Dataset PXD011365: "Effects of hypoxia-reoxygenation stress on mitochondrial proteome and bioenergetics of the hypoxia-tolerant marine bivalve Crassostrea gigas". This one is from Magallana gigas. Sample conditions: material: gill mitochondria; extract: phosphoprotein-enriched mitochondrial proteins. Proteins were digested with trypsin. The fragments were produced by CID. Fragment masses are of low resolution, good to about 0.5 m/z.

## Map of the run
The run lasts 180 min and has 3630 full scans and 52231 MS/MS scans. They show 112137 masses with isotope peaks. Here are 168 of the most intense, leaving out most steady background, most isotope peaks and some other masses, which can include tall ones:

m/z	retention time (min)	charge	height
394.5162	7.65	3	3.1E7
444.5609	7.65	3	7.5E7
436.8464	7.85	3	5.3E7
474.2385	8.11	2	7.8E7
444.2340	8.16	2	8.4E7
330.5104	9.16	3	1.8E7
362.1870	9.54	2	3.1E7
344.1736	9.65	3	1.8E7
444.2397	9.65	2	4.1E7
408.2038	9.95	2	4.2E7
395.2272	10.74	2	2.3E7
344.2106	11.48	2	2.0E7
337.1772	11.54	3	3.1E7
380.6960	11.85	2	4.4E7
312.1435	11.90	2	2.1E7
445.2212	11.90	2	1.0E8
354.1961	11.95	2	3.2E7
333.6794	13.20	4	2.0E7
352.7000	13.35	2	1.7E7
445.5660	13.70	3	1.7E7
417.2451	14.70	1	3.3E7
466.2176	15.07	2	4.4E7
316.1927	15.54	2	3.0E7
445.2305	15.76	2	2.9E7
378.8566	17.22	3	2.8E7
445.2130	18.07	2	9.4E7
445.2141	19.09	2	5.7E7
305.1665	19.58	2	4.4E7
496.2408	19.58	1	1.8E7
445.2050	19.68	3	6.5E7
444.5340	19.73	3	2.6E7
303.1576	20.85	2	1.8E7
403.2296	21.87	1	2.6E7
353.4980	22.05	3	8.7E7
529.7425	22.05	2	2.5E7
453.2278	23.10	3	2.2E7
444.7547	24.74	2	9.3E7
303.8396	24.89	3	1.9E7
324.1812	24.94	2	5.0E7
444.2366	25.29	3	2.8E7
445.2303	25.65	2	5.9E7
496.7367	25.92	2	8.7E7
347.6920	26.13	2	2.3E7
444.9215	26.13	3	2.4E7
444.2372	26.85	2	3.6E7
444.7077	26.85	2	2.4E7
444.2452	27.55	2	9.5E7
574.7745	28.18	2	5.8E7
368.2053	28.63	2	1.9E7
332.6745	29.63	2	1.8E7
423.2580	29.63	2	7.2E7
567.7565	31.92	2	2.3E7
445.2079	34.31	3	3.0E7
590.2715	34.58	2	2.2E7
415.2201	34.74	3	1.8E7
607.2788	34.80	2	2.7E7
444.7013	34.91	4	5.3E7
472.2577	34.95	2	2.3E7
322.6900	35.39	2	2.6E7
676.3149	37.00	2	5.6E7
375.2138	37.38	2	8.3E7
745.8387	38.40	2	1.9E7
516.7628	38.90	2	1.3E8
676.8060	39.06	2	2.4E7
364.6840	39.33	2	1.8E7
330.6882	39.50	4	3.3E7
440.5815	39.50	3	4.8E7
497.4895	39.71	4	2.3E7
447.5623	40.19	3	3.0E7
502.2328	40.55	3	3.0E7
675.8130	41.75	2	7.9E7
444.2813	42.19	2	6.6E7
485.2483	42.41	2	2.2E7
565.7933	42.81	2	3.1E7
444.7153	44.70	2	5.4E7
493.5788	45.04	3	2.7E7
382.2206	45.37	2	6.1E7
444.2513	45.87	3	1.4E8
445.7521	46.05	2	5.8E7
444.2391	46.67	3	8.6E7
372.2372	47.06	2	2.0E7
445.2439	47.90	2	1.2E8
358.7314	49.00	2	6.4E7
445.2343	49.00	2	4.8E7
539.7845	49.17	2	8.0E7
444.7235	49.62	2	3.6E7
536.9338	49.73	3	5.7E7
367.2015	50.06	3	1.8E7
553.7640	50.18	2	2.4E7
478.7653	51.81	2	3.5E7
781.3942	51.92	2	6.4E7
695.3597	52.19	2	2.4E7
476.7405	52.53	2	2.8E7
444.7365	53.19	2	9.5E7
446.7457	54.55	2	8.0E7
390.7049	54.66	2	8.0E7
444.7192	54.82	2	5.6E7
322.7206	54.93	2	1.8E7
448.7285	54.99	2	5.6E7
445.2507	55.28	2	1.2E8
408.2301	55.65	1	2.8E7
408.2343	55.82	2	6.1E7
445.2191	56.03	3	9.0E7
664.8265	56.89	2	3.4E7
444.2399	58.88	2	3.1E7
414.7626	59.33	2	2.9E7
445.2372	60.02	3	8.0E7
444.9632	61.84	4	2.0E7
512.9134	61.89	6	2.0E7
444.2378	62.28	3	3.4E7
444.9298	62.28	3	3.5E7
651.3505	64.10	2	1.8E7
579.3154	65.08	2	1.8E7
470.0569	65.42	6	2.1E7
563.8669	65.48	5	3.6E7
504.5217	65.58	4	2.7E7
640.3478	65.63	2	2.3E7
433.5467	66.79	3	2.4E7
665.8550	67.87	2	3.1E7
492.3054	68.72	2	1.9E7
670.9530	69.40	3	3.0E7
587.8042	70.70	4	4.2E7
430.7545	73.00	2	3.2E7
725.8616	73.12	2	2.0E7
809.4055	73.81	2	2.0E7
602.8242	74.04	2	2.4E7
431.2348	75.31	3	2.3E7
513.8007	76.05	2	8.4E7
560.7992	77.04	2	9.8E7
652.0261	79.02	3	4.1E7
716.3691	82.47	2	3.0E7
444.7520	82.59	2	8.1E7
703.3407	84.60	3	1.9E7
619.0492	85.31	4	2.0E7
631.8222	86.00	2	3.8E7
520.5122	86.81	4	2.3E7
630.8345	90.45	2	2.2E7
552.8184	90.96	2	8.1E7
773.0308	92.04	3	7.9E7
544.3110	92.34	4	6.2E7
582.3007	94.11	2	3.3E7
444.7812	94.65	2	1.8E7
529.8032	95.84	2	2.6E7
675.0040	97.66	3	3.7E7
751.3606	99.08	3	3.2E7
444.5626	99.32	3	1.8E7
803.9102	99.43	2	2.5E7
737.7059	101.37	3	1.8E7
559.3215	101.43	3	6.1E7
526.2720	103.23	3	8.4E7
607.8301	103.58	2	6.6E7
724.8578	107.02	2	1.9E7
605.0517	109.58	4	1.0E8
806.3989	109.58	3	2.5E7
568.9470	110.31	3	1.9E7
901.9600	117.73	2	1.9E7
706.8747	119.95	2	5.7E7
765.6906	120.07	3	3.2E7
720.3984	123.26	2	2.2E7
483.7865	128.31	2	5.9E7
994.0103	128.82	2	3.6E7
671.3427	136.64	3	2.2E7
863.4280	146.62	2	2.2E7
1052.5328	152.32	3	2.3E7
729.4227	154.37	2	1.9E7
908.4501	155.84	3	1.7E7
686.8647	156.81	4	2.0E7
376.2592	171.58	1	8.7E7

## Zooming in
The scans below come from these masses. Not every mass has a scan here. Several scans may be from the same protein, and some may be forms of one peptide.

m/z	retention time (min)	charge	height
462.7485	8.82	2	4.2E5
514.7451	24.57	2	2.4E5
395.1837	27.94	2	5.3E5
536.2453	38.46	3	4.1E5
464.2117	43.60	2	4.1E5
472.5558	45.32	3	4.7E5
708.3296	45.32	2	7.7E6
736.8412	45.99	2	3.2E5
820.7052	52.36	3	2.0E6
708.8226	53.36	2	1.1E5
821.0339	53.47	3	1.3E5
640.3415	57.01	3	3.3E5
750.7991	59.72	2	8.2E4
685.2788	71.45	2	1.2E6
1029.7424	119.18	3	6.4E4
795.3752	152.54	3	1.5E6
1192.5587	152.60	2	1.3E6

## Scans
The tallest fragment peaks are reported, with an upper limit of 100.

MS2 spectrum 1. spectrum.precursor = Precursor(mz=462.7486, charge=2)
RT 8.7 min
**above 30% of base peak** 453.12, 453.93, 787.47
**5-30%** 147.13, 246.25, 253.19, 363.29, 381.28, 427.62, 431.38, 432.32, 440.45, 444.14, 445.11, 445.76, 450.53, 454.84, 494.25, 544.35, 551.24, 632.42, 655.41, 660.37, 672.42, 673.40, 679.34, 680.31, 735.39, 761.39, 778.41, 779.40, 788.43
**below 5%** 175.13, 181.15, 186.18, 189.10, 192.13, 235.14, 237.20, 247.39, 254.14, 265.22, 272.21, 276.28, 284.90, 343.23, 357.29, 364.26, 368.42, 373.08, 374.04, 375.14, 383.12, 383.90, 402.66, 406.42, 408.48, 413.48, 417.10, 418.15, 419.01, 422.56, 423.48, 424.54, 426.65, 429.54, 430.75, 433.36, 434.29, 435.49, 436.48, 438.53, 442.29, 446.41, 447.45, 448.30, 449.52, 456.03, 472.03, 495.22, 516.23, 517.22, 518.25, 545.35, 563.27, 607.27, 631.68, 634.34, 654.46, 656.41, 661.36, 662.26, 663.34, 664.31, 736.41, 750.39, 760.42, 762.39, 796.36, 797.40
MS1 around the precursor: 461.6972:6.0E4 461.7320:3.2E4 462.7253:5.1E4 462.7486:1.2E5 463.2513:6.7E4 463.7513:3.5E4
Identified fragments:
147.13 y1
235.14 b2-H2O
246.25 y2
253.19 b2
431.38 y4
453.93 parent-H2O++
494.25 b4
495.22 b4 13C
544.35 y5
545.35 y5 13C
551.24 b5
655.41 y6-NH3
656.41 y6-NH3 13C
672.42 y6
673.40 y6 13C
679.34 b6
680.31 b6 13C
760.42 b7-H2O
761.39 b7-NH3
762.39 b7-NH3 13C
778.41 b7
779.40 b7 13C
787.47 y7
788.43 y7 13C
Best candidate: HDQIGQVK (99%)
Source protein: C2 domain-containing protein (A0A8W8J9N1, Magallana gigas)

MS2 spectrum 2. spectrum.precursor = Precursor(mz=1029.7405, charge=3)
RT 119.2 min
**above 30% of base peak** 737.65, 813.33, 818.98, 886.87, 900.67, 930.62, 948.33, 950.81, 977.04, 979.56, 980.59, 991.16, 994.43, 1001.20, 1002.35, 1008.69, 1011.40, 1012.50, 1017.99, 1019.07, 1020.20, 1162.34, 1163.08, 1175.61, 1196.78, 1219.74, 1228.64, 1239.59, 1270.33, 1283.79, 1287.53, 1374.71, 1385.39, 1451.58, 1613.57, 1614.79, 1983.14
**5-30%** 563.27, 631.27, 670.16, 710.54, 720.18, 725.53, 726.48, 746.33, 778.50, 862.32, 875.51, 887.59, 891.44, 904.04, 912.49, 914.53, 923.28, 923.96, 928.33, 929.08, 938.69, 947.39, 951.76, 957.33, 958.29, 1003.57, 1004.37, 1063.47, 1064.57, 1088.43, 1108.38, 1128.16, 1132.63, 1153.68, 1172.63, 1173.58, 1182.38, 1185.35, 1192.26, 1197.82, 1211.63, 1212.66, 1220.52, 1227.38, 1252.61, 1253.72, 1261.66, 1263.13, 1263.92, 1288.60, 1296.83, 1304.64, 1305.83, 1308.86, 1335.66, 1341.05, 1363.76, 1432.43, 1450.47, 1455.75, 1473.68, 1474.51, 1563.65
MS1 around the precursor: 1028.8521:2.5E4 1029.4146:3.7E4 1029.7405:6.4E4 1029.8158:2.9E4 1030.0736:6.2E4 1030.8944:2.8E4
Identified fragments:
563.27 y5
631.27 b5
813.33 y7
818.98 y13++
875.51 y14++
891.44 b16-H2O++
900.67 b16++
928.33 y8
947.39 y16++
991.16 y17++
1088.43 b10-H2O
1108.38 y19++
1228.64 y22++
1287.53 y11
1288.60 y11 13C
1308.86 y23++
1385.39 b24++
1450.47 b14
1473.68 y12
1474.51 y12 13C
1613.57 b15
Best candidate: YGSYC[+57.0215]PSGFSSGSIYWDDEDSYNMNGK with an M+1 precursor (99%)
Source protein: Apextrin C-terminal domain-containing protein (A0A8W8LM76, Magallana gigas)

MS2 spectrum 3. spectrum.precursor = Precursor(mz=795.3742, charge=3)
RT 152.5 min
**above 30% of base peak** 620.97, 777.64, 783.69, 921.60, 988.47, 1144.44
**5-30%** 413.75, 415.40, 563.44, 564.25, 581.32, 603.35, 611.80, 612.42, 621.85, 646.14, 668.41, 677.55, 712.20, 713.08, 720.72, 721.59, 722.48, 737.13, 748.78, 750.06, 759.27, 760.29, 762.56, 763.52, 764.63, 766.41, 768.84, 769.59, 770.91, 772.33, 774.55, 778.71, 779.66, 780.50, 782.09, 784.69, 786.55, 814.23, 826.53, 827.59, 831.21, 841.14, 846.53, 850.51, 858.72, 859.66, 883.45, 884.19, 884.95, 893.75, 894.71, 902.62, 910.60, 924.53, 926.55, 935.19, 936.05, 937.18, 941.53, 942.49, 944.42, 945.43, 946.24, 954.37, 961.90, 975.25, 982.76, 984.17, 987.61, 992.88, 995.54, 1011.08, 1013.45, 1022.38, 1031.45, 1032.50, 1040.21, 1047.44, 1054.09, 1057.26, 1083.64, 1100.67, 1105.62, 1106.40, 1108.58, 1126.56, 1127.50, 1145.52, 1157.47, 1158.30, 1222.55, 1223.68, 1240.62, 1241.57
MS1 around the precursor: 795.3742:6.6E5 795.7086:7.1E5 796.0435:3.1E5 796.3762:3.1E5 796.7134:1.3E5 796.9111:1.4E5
Identified fragments:
581.32 b6
620.97 y10++
668.41 b7 or y11-H2O++
677.55 y11++
777.64 y13++
826.53 y6
827.59 y6 13C
831.21 b8
902.62 y15++
941.53 y7
942.49 y7 13C
944.42 b9
945.43 b9 13C
984.17 y16++
1031.45 b10
1032.50 b10 13C
1040.21 b19++
1105.62 b20++
1126.56 y9-NH3 or b11-H2O
1144.44 b11
1145.52 b11 13C
1240.62 y10
Best candidate: SDGSAYSYISLPTTDPFYLMR (99%)
Source protein: Apextrin C-terminal domain-containing protein (A0A8W8LM76, Magallana gigas)

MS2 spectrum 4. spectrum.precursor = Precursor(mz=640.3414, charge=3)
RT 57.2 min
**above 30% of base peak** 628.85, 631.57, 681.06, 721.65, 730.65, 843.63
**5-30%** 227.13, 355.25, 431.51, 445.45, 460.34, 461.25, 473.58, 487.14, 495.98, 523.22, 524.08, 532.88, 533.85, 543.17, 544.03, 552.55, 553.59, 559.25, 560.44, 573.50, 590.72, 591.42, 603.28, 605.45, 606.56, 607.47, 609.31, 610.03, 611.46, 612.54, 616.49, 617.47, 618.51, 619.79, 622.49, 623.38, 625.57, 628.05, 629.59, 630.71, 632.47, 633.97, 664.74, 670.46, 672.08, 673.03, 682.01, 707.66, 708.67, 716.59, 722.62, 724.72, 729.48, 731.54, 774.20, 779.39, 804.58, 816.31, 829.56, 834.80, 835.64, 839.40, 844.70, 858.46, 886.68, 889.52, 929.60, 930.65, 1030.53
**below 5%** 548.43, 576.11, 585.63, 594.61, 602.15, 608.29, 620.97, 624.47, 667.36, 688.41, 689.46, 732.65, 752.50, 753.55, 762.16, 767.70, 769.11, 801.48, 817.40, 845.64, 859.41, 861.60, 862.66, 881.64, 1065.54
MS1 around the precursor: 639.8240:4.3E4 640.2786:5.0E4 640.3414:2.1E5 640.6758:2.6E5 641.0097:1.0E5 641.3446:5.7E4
Identified fragments:
445.45 b7++
460.34 y4
461.25 y4 13C
495.98 b8++
552.55 b9++
559.25 y5
560.44 y5 13C
605.45 b15+++
607.47 b10-H2O++
616.49 b10++
672.08 b11-H2O++
681.06 b11++
688.41 y6
721.65 b12-H2O++
730.65 b12++
752.50 b6
779.39 b13++
816.31 y7
843.63 b14++
889.52 b7
929.60 y8
1030.53 y9
Best candidate: RPIAQWHTLQEVPEKS (99%)
Source protein: C2 domain-containing protein (A0A8W8J9N1, Magallana gigas)

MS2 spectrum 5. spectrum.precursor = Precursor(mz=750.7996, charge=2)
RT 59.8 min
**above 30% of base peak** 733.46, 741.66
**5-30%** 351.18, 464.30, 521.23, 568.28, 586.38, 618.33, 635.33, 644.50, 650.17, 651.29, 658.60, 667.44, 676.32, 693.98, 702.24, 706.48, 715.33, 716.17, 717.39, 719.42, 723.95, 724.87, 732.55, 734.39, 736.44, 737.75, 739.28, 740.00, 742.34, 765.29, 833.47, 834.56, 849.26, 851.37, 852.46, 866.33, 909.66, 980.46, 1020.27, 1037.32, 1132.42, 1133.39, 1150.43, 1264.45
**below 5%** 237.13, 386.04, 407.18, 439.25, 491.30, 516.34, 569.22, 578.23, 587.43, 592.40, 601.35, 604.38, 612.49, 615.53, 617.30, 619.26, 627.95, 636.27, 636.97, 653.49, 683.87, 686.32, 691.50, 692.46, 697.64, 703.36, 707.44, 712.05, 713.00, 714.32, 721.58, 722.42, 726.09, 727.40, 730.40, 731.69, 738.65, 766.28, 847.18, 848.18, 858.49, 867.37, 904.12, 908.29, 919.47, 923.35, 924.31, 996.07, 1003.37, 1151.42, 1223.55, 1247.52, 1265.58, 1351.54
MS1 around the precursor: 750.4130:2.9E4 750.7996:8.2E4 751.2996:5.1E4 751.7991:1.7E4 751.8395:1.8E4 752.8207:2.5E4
Identified fragments:
237.13 y2
351.18 y3
407.18 b3
464.30 y4
521.23 b4
578.23 y5
617.30 y6-H2O
618.33 y6-NH3
619.26 y6-NH3 13C
635.33 y6
636.27 y6 13C
650.17 b5
651.29 b5 13C
736.44 y7
741.66 parent-H2O++
765.29 b6
766.28 b6 13C
849.26 b7-NH3
851.37 y8
852.46 y8 13C
866.33 b7
867.37 b7 13C
923.35 b8
980.46 y9
1020.27 b9-NH3
1037.32 b9
1132.42 b10-H2O
1150.43 b10
1151.42 b10 13C
1247.52 b11-NH3
1264.45 b11
1265.58 b11 13C
1351.54 b12
Best candidate: YQDNEDTGNINSM (99%)
Source protein: a variant or close relative of Apextrin C-terminal domain-containing protein (A0A8W8LM76, Magallana gigas)

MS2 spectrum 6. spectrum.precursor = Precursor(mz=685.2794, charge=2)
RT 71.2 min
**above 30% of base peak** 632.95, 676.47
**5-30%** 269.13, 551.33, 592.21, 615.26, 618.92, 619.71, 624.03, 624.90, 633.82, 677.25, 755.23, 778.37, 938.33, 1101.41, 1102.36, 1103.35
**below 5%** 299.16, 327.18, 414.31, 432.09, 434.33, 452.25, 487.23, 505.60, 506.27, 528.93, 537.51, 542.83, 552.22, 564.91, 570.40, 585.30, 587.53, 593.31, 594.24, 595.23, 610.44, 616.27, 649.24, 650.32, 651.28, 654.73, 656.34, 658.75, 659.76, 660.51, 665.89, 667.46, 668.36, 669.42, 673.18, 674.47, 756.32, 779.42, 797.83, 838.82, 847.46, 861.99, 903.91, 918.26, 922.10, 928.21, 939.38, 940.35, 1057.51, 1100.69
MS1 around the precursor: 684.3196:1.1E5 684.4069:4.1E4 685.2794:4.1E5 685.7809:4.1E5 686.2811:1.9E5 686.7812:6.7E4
Identified fragments:
269.13 y2
432.09 y3
551.33 b8++
592.21 y4
593.31 y4 13C
615.26 b5
616.27 b5 13C
632.95 b9++
676.47 parent-H2O++
755.23 y5
756.32 y5 13C
778.37 b6
779.42 b6 13C
918.26 y6
938.33 b7
939.38 b7 13C
1101.41 b8
1102.36 b8 13C
Best candidate: NHSLYYC[+57.0215]YYS (99%)
Source protein: Apextrin C-terminal domain-containing protein (A0A8W8LM76, Magallana gigas)

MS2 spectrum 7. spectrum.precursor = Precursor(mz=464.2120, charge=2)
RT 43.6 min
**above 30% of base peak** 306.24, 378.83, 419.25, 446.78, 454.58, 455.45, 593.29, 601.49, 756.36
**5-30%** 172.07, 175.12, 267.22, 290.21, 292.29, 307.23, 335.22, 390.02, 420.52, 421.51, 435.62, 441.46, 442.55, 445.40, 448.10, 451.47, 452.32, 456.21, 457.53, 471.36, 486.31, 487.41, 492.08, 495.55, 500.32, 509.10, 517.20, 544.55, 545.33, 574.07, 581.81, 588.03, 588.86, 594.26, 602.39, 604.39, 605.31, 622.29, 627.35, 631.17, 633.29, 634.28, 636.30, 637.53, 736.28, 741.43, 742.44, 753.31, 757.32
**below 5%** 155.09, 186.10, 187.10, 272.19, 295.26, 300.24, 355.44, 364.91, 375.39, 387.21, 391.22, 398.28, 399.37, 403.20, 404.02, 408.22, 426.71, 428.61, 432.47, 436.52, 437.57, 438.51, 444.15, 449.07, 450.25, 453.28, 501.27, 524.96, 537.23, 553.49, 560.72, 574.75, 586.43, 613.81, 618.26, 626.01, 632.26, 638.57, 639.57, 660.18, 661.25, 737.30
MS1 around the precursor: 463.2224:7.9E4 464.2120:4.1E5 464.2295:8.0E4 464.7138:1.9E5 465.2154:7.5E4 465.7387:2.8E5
Identified fragments:
155.09 b2-NH3
172.07 b2
175.12 y1
306.24 y2
335.22 b3
378.83 y5++
419.25 y3
455.45 parent-H2O++
492.08 b4-NH3
509.10 b4
593.29 y4
594.26 y4 13C
605.31 b5-NH3
622.29 b5
736.28 b6-NH3
737.30 b6-NH3 13C
753.31 b6
756.36 y5
757.32 y5 13C
Best candidate: GNYC[+71.0371]IMR (90%)
Source protein: Apextrin C-terminal domain-containing protein (A0A8W8LM76, Magallana gigas)

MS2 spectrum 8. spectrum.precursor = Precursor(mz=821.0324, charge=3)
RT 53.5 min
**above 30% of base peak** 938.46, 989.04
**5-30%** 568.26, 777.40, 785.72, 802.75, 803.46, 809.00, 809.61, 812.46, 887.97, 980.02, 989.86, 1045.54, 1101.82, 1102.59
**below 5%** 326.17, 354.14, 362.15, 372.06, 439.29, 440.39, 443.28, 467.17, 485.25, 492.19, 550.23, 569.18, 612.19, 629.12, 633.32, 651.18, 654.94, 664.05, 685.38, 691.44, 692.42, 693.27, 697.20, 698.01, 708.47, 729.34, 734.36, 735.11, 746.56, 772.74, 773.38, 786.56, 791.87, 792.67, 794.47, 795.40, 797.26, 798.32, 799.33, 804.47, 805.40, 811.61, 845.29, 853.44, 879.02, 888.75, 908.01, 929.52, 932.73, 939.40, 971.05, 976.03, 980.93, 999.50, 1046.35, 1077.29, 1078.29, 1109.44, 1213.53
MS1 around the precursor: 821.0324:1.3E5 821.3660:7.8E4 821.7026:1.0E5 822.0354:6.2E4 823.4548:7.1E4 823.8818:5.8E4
Identified fragments:
354.14 b3-H2O
467.17 b4-H2O
568.26 b5-H2O
569.18 b5-H2O 13C
798.32 y8
799.33 y8 13C
887.97 y17++
938.46 y18++
980.02 y19-H2O++
989.04 y19++
1045.54 y20++
1101.82 y21++
Best candidate: EEIITTDDEDTANTN[+0.9840]SVSGSHPK (45%); else EEIITTDDEDTAN[+0.9840]TNSVSGSHPK (45%)
The fragments leave the site open.
Source protein: a variant or close relative of Apextrin C-terminal domain-containing protein (A0A8W8LM76, Magallana gigas)

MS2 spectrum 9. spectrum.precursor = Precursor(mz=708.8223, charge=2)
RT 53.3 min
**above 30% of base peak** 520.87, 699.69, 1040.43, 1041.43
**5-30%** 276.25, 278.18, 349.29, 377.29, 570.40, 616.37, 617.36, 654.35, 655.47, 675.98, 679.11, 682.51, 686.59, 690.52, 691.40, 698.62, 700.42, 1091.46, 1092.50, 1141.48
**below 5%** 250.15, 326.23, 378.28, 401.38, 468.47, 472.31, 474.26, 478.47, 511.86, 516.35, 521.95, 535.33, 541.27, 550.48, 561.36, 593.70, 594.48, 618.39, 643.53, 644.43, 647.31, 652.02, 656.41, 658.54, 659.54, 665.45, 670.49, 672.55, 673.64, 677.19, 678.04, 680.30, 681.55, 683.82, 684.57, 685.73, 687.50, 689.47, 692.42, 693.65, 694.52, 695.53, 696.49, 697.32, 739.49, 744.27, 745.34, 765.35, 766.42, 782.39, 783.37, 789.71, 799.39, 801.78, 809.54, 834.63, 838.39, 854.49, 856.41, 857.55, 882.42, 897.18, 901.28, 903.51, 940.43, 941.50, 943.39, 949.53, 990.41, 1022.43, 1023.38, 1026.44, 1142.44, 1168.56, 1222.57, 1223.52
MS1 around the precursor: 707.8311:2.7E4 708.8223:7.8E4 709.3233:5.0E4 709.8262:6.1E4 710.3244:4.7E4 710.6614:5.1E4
Identified fragments:
276.25 y2
278.18 b3
349.29 a4
377.29 b4
378.28 b4 13C
520.87 y10++
535.33 y5
561.36 b6
570.40 y11++
691.40 a8
698.62 y6
699.69 parent-H2O++
782.39 y7-NH3
783.37 y7-NH3 13C
799.39 y7
856.41 y8
882.42 b9
943.39 y9
1022.43 y10-H2O
1023.38 y10-H2O 13C
1040.43 y10
1041.43 y10 13C
1141.48 b12
1142.44 b12 13C
Best candidate: GGYVPSGTYGSN[+0.9840]TR (98%)
Source protein: Apextrin C-terminal domain-containing protein (A0A8W8LM76, Magallana gigas)

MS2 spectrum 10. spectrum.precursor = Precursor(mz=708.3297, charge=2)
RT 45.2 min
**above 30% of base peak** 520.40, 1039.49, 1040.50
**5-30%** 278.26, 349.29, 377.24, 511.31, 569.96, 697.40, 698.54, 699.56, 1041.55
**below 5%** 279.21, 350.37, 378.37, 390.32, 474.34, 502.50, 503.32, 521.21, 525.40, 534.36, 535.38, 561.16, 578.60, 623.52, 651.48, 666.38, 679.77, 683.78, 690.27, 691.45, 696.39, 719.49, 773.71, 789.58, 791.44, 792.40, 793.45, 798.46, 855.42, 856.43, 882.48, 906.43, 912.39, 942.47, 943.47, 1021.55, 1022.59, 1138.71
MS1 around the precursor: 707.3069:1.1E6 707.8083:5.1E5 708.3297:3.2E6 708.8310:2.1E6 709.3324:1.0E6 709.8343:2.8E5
Relative to scan 9, the neutral mass is about 0.99 Da lighter. Shared peaks include scan 9's b3, b4, b9, y10++ and y11++.
Identified fragments:
278.26 b3
349.29 a4
377.24 b4
378.37 b4 13C
511.31 y10-H2O++
520.40 y10++
534.36 y5
535.38 y5 13C
569.96 y11++
691.45 a8
697.40 y6
699.56 parent-H2O++
855.42 y8
856.43 y8 13C
882.48 b9
1021.55 y10-H2O
1022.59 y10-NH3
1039.49 y10
1040.50 y10 13C
Best candidate: GGYVPSGTYGSNTR (99%)
Source protein: Apextrin C-terminal domain-containing protein (A0A8W8LM76, Magallana gigas)

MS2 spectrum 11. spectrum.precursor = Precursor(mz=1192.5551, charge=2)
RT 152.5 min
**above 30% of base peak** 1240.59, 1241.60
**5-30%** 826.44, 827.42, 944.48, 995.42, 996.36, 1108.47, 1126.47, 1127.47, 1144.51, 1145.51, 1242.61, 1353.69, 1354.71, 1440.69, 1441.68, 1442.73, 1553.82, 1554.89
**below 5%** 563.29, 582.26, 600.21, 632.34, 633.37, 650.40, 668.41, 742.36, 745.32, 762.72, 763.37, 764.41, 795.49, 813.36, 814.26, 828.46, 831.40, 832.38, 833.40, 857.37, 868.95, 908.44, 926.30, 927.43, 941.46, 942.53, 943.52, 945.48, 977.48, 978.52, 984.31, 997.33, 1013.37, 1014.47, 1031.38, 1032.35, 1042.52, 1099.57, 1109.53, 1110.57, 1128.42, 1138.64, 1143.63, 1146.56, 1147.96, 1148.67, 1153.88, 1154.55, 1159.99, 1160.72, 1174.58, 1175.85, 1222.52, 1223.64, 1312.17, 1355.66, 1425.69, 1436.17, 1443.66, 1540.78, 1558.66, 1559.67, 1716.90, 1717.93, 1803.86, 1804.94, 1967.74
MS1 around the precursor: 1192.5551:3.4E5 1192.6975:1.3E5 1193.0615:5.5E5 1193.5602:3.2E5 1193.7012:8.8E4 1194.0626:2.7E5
Same neutral mass as scan 3, in a different charge state and at about the same time. Recurring here: that scan's b8, b9, b10, b11, y6, y7 and y10.
Identified fragments:
582.26 y4
814.26 b8-NH3
826.44 y6
827.42 y6 13C
831.40 b8
926.30 b9-H2O
927.43 b9-H2O 13C
941.46 y7
942.53 y7 13C
944.48 b9
945.48 b9 13C
1013.37 b10-H2O
1014.47 b10-H2O 13C
1031.38 b10
1032.35 b10 13C
1042.52 y8
1126.47 b11-H2O
1127.47 b11-H2O 13C
1144.51 b11
1145.51 b11 13C
1240.59 y10
1353.69 y11
1354.71 y11 13C
1440.69 y12
1441.68 y12 13C
1553.82 y13
1554.89 y13 13C
1558.66 b15
1559.67 b15 13C
1716.90 y14
1717.93 y14 13C
1803.86 y15
1804.94 y15 13C
Best candidate: SDGSAYSYISLPTTDPFYLMR (99%)
Source protein: Apextrin C-terminal domain-containing protein (A0A8W8LM76, Magallana gigas)

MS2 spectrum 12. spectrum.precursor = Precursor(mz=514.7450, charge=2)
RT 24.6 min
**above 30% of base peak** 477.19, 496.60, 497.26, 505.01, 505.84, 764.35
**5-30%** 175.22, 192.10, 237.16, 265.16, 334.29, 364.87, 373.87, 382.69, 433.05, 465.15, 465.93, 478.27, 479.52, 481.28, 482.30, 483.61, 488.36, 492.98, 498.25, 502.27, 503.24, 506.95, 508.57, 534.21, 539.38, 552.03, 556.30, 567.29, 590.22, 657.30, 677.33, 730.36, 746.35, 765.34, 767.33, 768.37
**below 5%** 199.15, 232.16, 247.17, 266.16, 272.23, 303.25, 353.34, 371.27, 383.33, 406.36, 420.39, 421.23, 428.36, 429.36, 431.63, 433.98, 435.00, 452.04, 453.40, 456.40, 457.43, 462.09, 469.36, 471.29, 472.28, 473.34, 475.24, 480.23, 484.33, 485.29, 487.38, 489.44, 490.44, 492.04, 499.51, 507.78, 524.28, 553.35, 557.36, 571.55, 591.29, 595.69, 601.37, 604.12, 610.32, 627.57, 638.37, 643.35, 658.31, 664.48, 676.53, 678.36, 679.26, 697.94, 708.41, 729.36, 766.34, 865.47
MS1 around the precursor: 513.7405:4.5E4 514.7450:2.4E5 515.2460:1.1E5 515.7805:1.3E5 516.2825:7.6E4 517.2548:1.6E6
Identified fragments:
237.16 a2
247.17 b2-H2O
265.16 b2
303.25 y2
382.69 y6++
421.23 b4-H2O
477.19 y3
478.27 y3 13C
505.84 parent-H2O++
534.21 b5-H2O
590.22 y4
591.29 y4 13C
677.33 y5
678.36 y5 13C
746.35 y6-H2O
764.35 y6
765.34 y6 13C
865.47 y7
Best candidate: YTSSIC[+71.0371]QR (85%)
Source protein: Apextrin C-terminal domain-containing protein (A0A8W8LM76, Magallana gigas)

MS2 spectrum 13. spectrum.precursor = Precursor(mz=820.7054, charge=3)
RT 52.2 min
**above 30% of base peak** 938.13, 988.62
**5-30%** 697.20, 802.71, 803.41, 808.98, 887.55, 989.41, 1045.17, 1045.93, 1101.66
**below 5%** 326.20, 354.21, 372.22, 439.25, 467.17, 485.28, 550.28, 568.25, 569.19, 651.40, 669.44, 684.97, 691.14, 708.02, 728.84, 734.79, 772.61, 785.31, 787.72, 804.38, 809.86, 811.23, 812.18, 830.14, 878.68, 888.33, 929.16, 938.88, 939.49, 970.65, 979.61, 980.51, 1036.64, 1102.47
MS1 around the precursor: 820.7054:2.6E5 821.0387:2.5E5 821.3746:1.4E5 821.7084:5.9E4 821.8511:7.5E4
Identified fragments:
354.21 b3-H2O
372.22 b3
467.17 b4-H2O
568.25 b5-H2O
569.19 b5-H2O 13C
697.20 y20+++
734.79 y21+++
772.61 y15++
830.14 y16++
887.55 y17++
938.13 y18++
979.61 y19-H2O++
988.62 y19++
1045.17 y20++
1101.66 y21++
Best candidate: EEIITTDDEDTANTNSVSGSHPK (90%)
Source protein: a variant or close relative of Apextrin C-terminal domain-containing protein (A0A8W8LM76, Magallana gigas)

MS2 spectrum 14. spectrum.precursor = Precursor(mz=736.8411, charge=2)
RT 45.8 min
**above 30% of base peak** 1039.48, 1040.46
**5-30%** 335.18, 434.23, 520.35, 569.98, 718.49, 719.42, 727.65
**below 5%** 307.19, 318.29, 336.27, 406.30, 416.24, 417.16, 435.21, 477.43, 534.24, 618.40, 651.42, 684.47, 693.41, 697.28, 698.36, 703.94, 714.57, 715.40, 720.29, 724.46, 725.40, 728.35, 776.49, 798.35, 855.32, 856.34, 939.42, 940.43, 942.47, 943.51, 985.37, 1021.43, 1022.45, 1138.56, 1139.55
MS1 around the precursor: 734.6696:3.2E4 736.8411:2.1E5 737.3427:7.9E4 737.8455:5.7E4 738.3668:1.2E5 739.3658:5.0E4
Compared with scan 10, this peptide measures about 57.02 Da heavier. Recurring here: that scan's y5, y6, y8, y10, y10++ and y11++. Moved by the same mass: that scan's b3 to 335.18, b4 to 434.23, b9 to 939.42.
Identified fragments:
307.19 a3
335.18 b3
406.30 a4
434.23 b4
435.21 b4 13C
520.35 y10++
534.24 y5
569.98 y11++
697.28 y6
698.36 y6 13C
855.32 y8
856.34 y8 13C
939.42 b9
1021.43 y10-H2O
1039.48 y10
1040.46 y10 13C
1138.56 y11
1139.55 y11 13C
Best candidate: [+57.0215]-GGYVPSGTYGSNTR (65%)
Source protein: Apextrin C-terminal domain-containing protein (A0A8W8LM76, Magallana gigas), if the peptide is right

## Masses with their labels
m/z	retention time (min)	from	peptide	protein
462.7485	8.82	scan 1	HDQIGQVK	C2 domain-containing protein (A0A8W8J9N1)
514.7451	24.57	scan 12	YTSSIC[+71.0371]QR	Apextrin C-terminal domain-containing protein (A0A8W8LM76)
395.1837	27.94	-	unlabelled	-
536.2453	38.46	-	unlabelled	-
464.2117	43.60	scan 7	GNYC[+71.0371]IMR	Apextrin C-terminal domain-containing protein (A0A8W8LM76)
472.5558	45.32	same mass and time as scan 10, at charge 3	GGYVPSGTYGSNTR	Apextrin C-terminal domain-containing protein (A0A8W8LM76)
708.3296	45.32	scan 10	GGYVPSGTYGSNTR	Apextrin C-terminal domain-containing protein (A0A8W8LM76)
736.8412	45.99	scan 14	[+57.0215]-GGYVPSGTYGSNTR (uncertain)	Apextrin C-terminal domain-containing protein (A0A8W8LM76), if the peptide is right
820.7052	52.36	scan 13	EEIITTDDEDTANTNSVSGSHPK	a variant or close relative of Apextrin C-terminal domain-containing protein (A0A8W8LM76)
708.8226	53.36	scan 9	GGYVPSGTYGSN[+0.9840]TR	Apextrin C-terminal domain-containing protein (A0A8W8LM76)
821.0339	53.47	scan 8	EEIITTDDEDTANTN[+0.9840]SVSGSHPK (site uncertain)	a variant or close relative of Apextrin C-terminal domain-containing protein (A0A8W8LM76)
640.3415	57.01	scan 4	RPIAQWHTLQEVPEKS	C2 domain-containing protein (A0A8W8J9N1)
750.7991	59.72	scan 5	YQDNEDTGNINSM	a variant or close relative of Apextrin C-terminal domain-containing protein (A0A8W8LM76)
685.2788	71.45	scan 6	NHSLYYC[+57.0215]YYS	Apextrin C-terminal domain-containing protein (A0A8W8LM76)
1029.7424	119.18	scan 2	YGSYC[+57.0215]PSGFSSGSIYWDDEDSYNMNGK with an M+1 precursor	Apextrin C-terminal domain-containing protein (A0A8W8LM76)
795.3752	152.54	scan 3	SDGSAYSYISLPTTDPFYLMR	Apextrin C-terminal domain-containing protein (A0A8W8LM76)
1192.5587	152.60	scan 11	SDGSAYSYISLPTTDPFYLMR	Apextrin C-terminal domain-containing protein (A0A8W8LM76)

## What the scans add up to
- Scans 1 and 4: 2 peptides of C2 domain-containing protein (A0A8W8J9N1, Magallana gigas). These scans cover residues 261-268 and 465-480 of its 480 residues.
- Scans 2, 3, 5, 6, 7, 8, 9, 10, 11, 12 and 13: 8 peptides of Apextrin C-terminal domain-containing protein (A0A8W8LM76, Magallana gigas) or of its close relatives. Scan 14 may belong here too.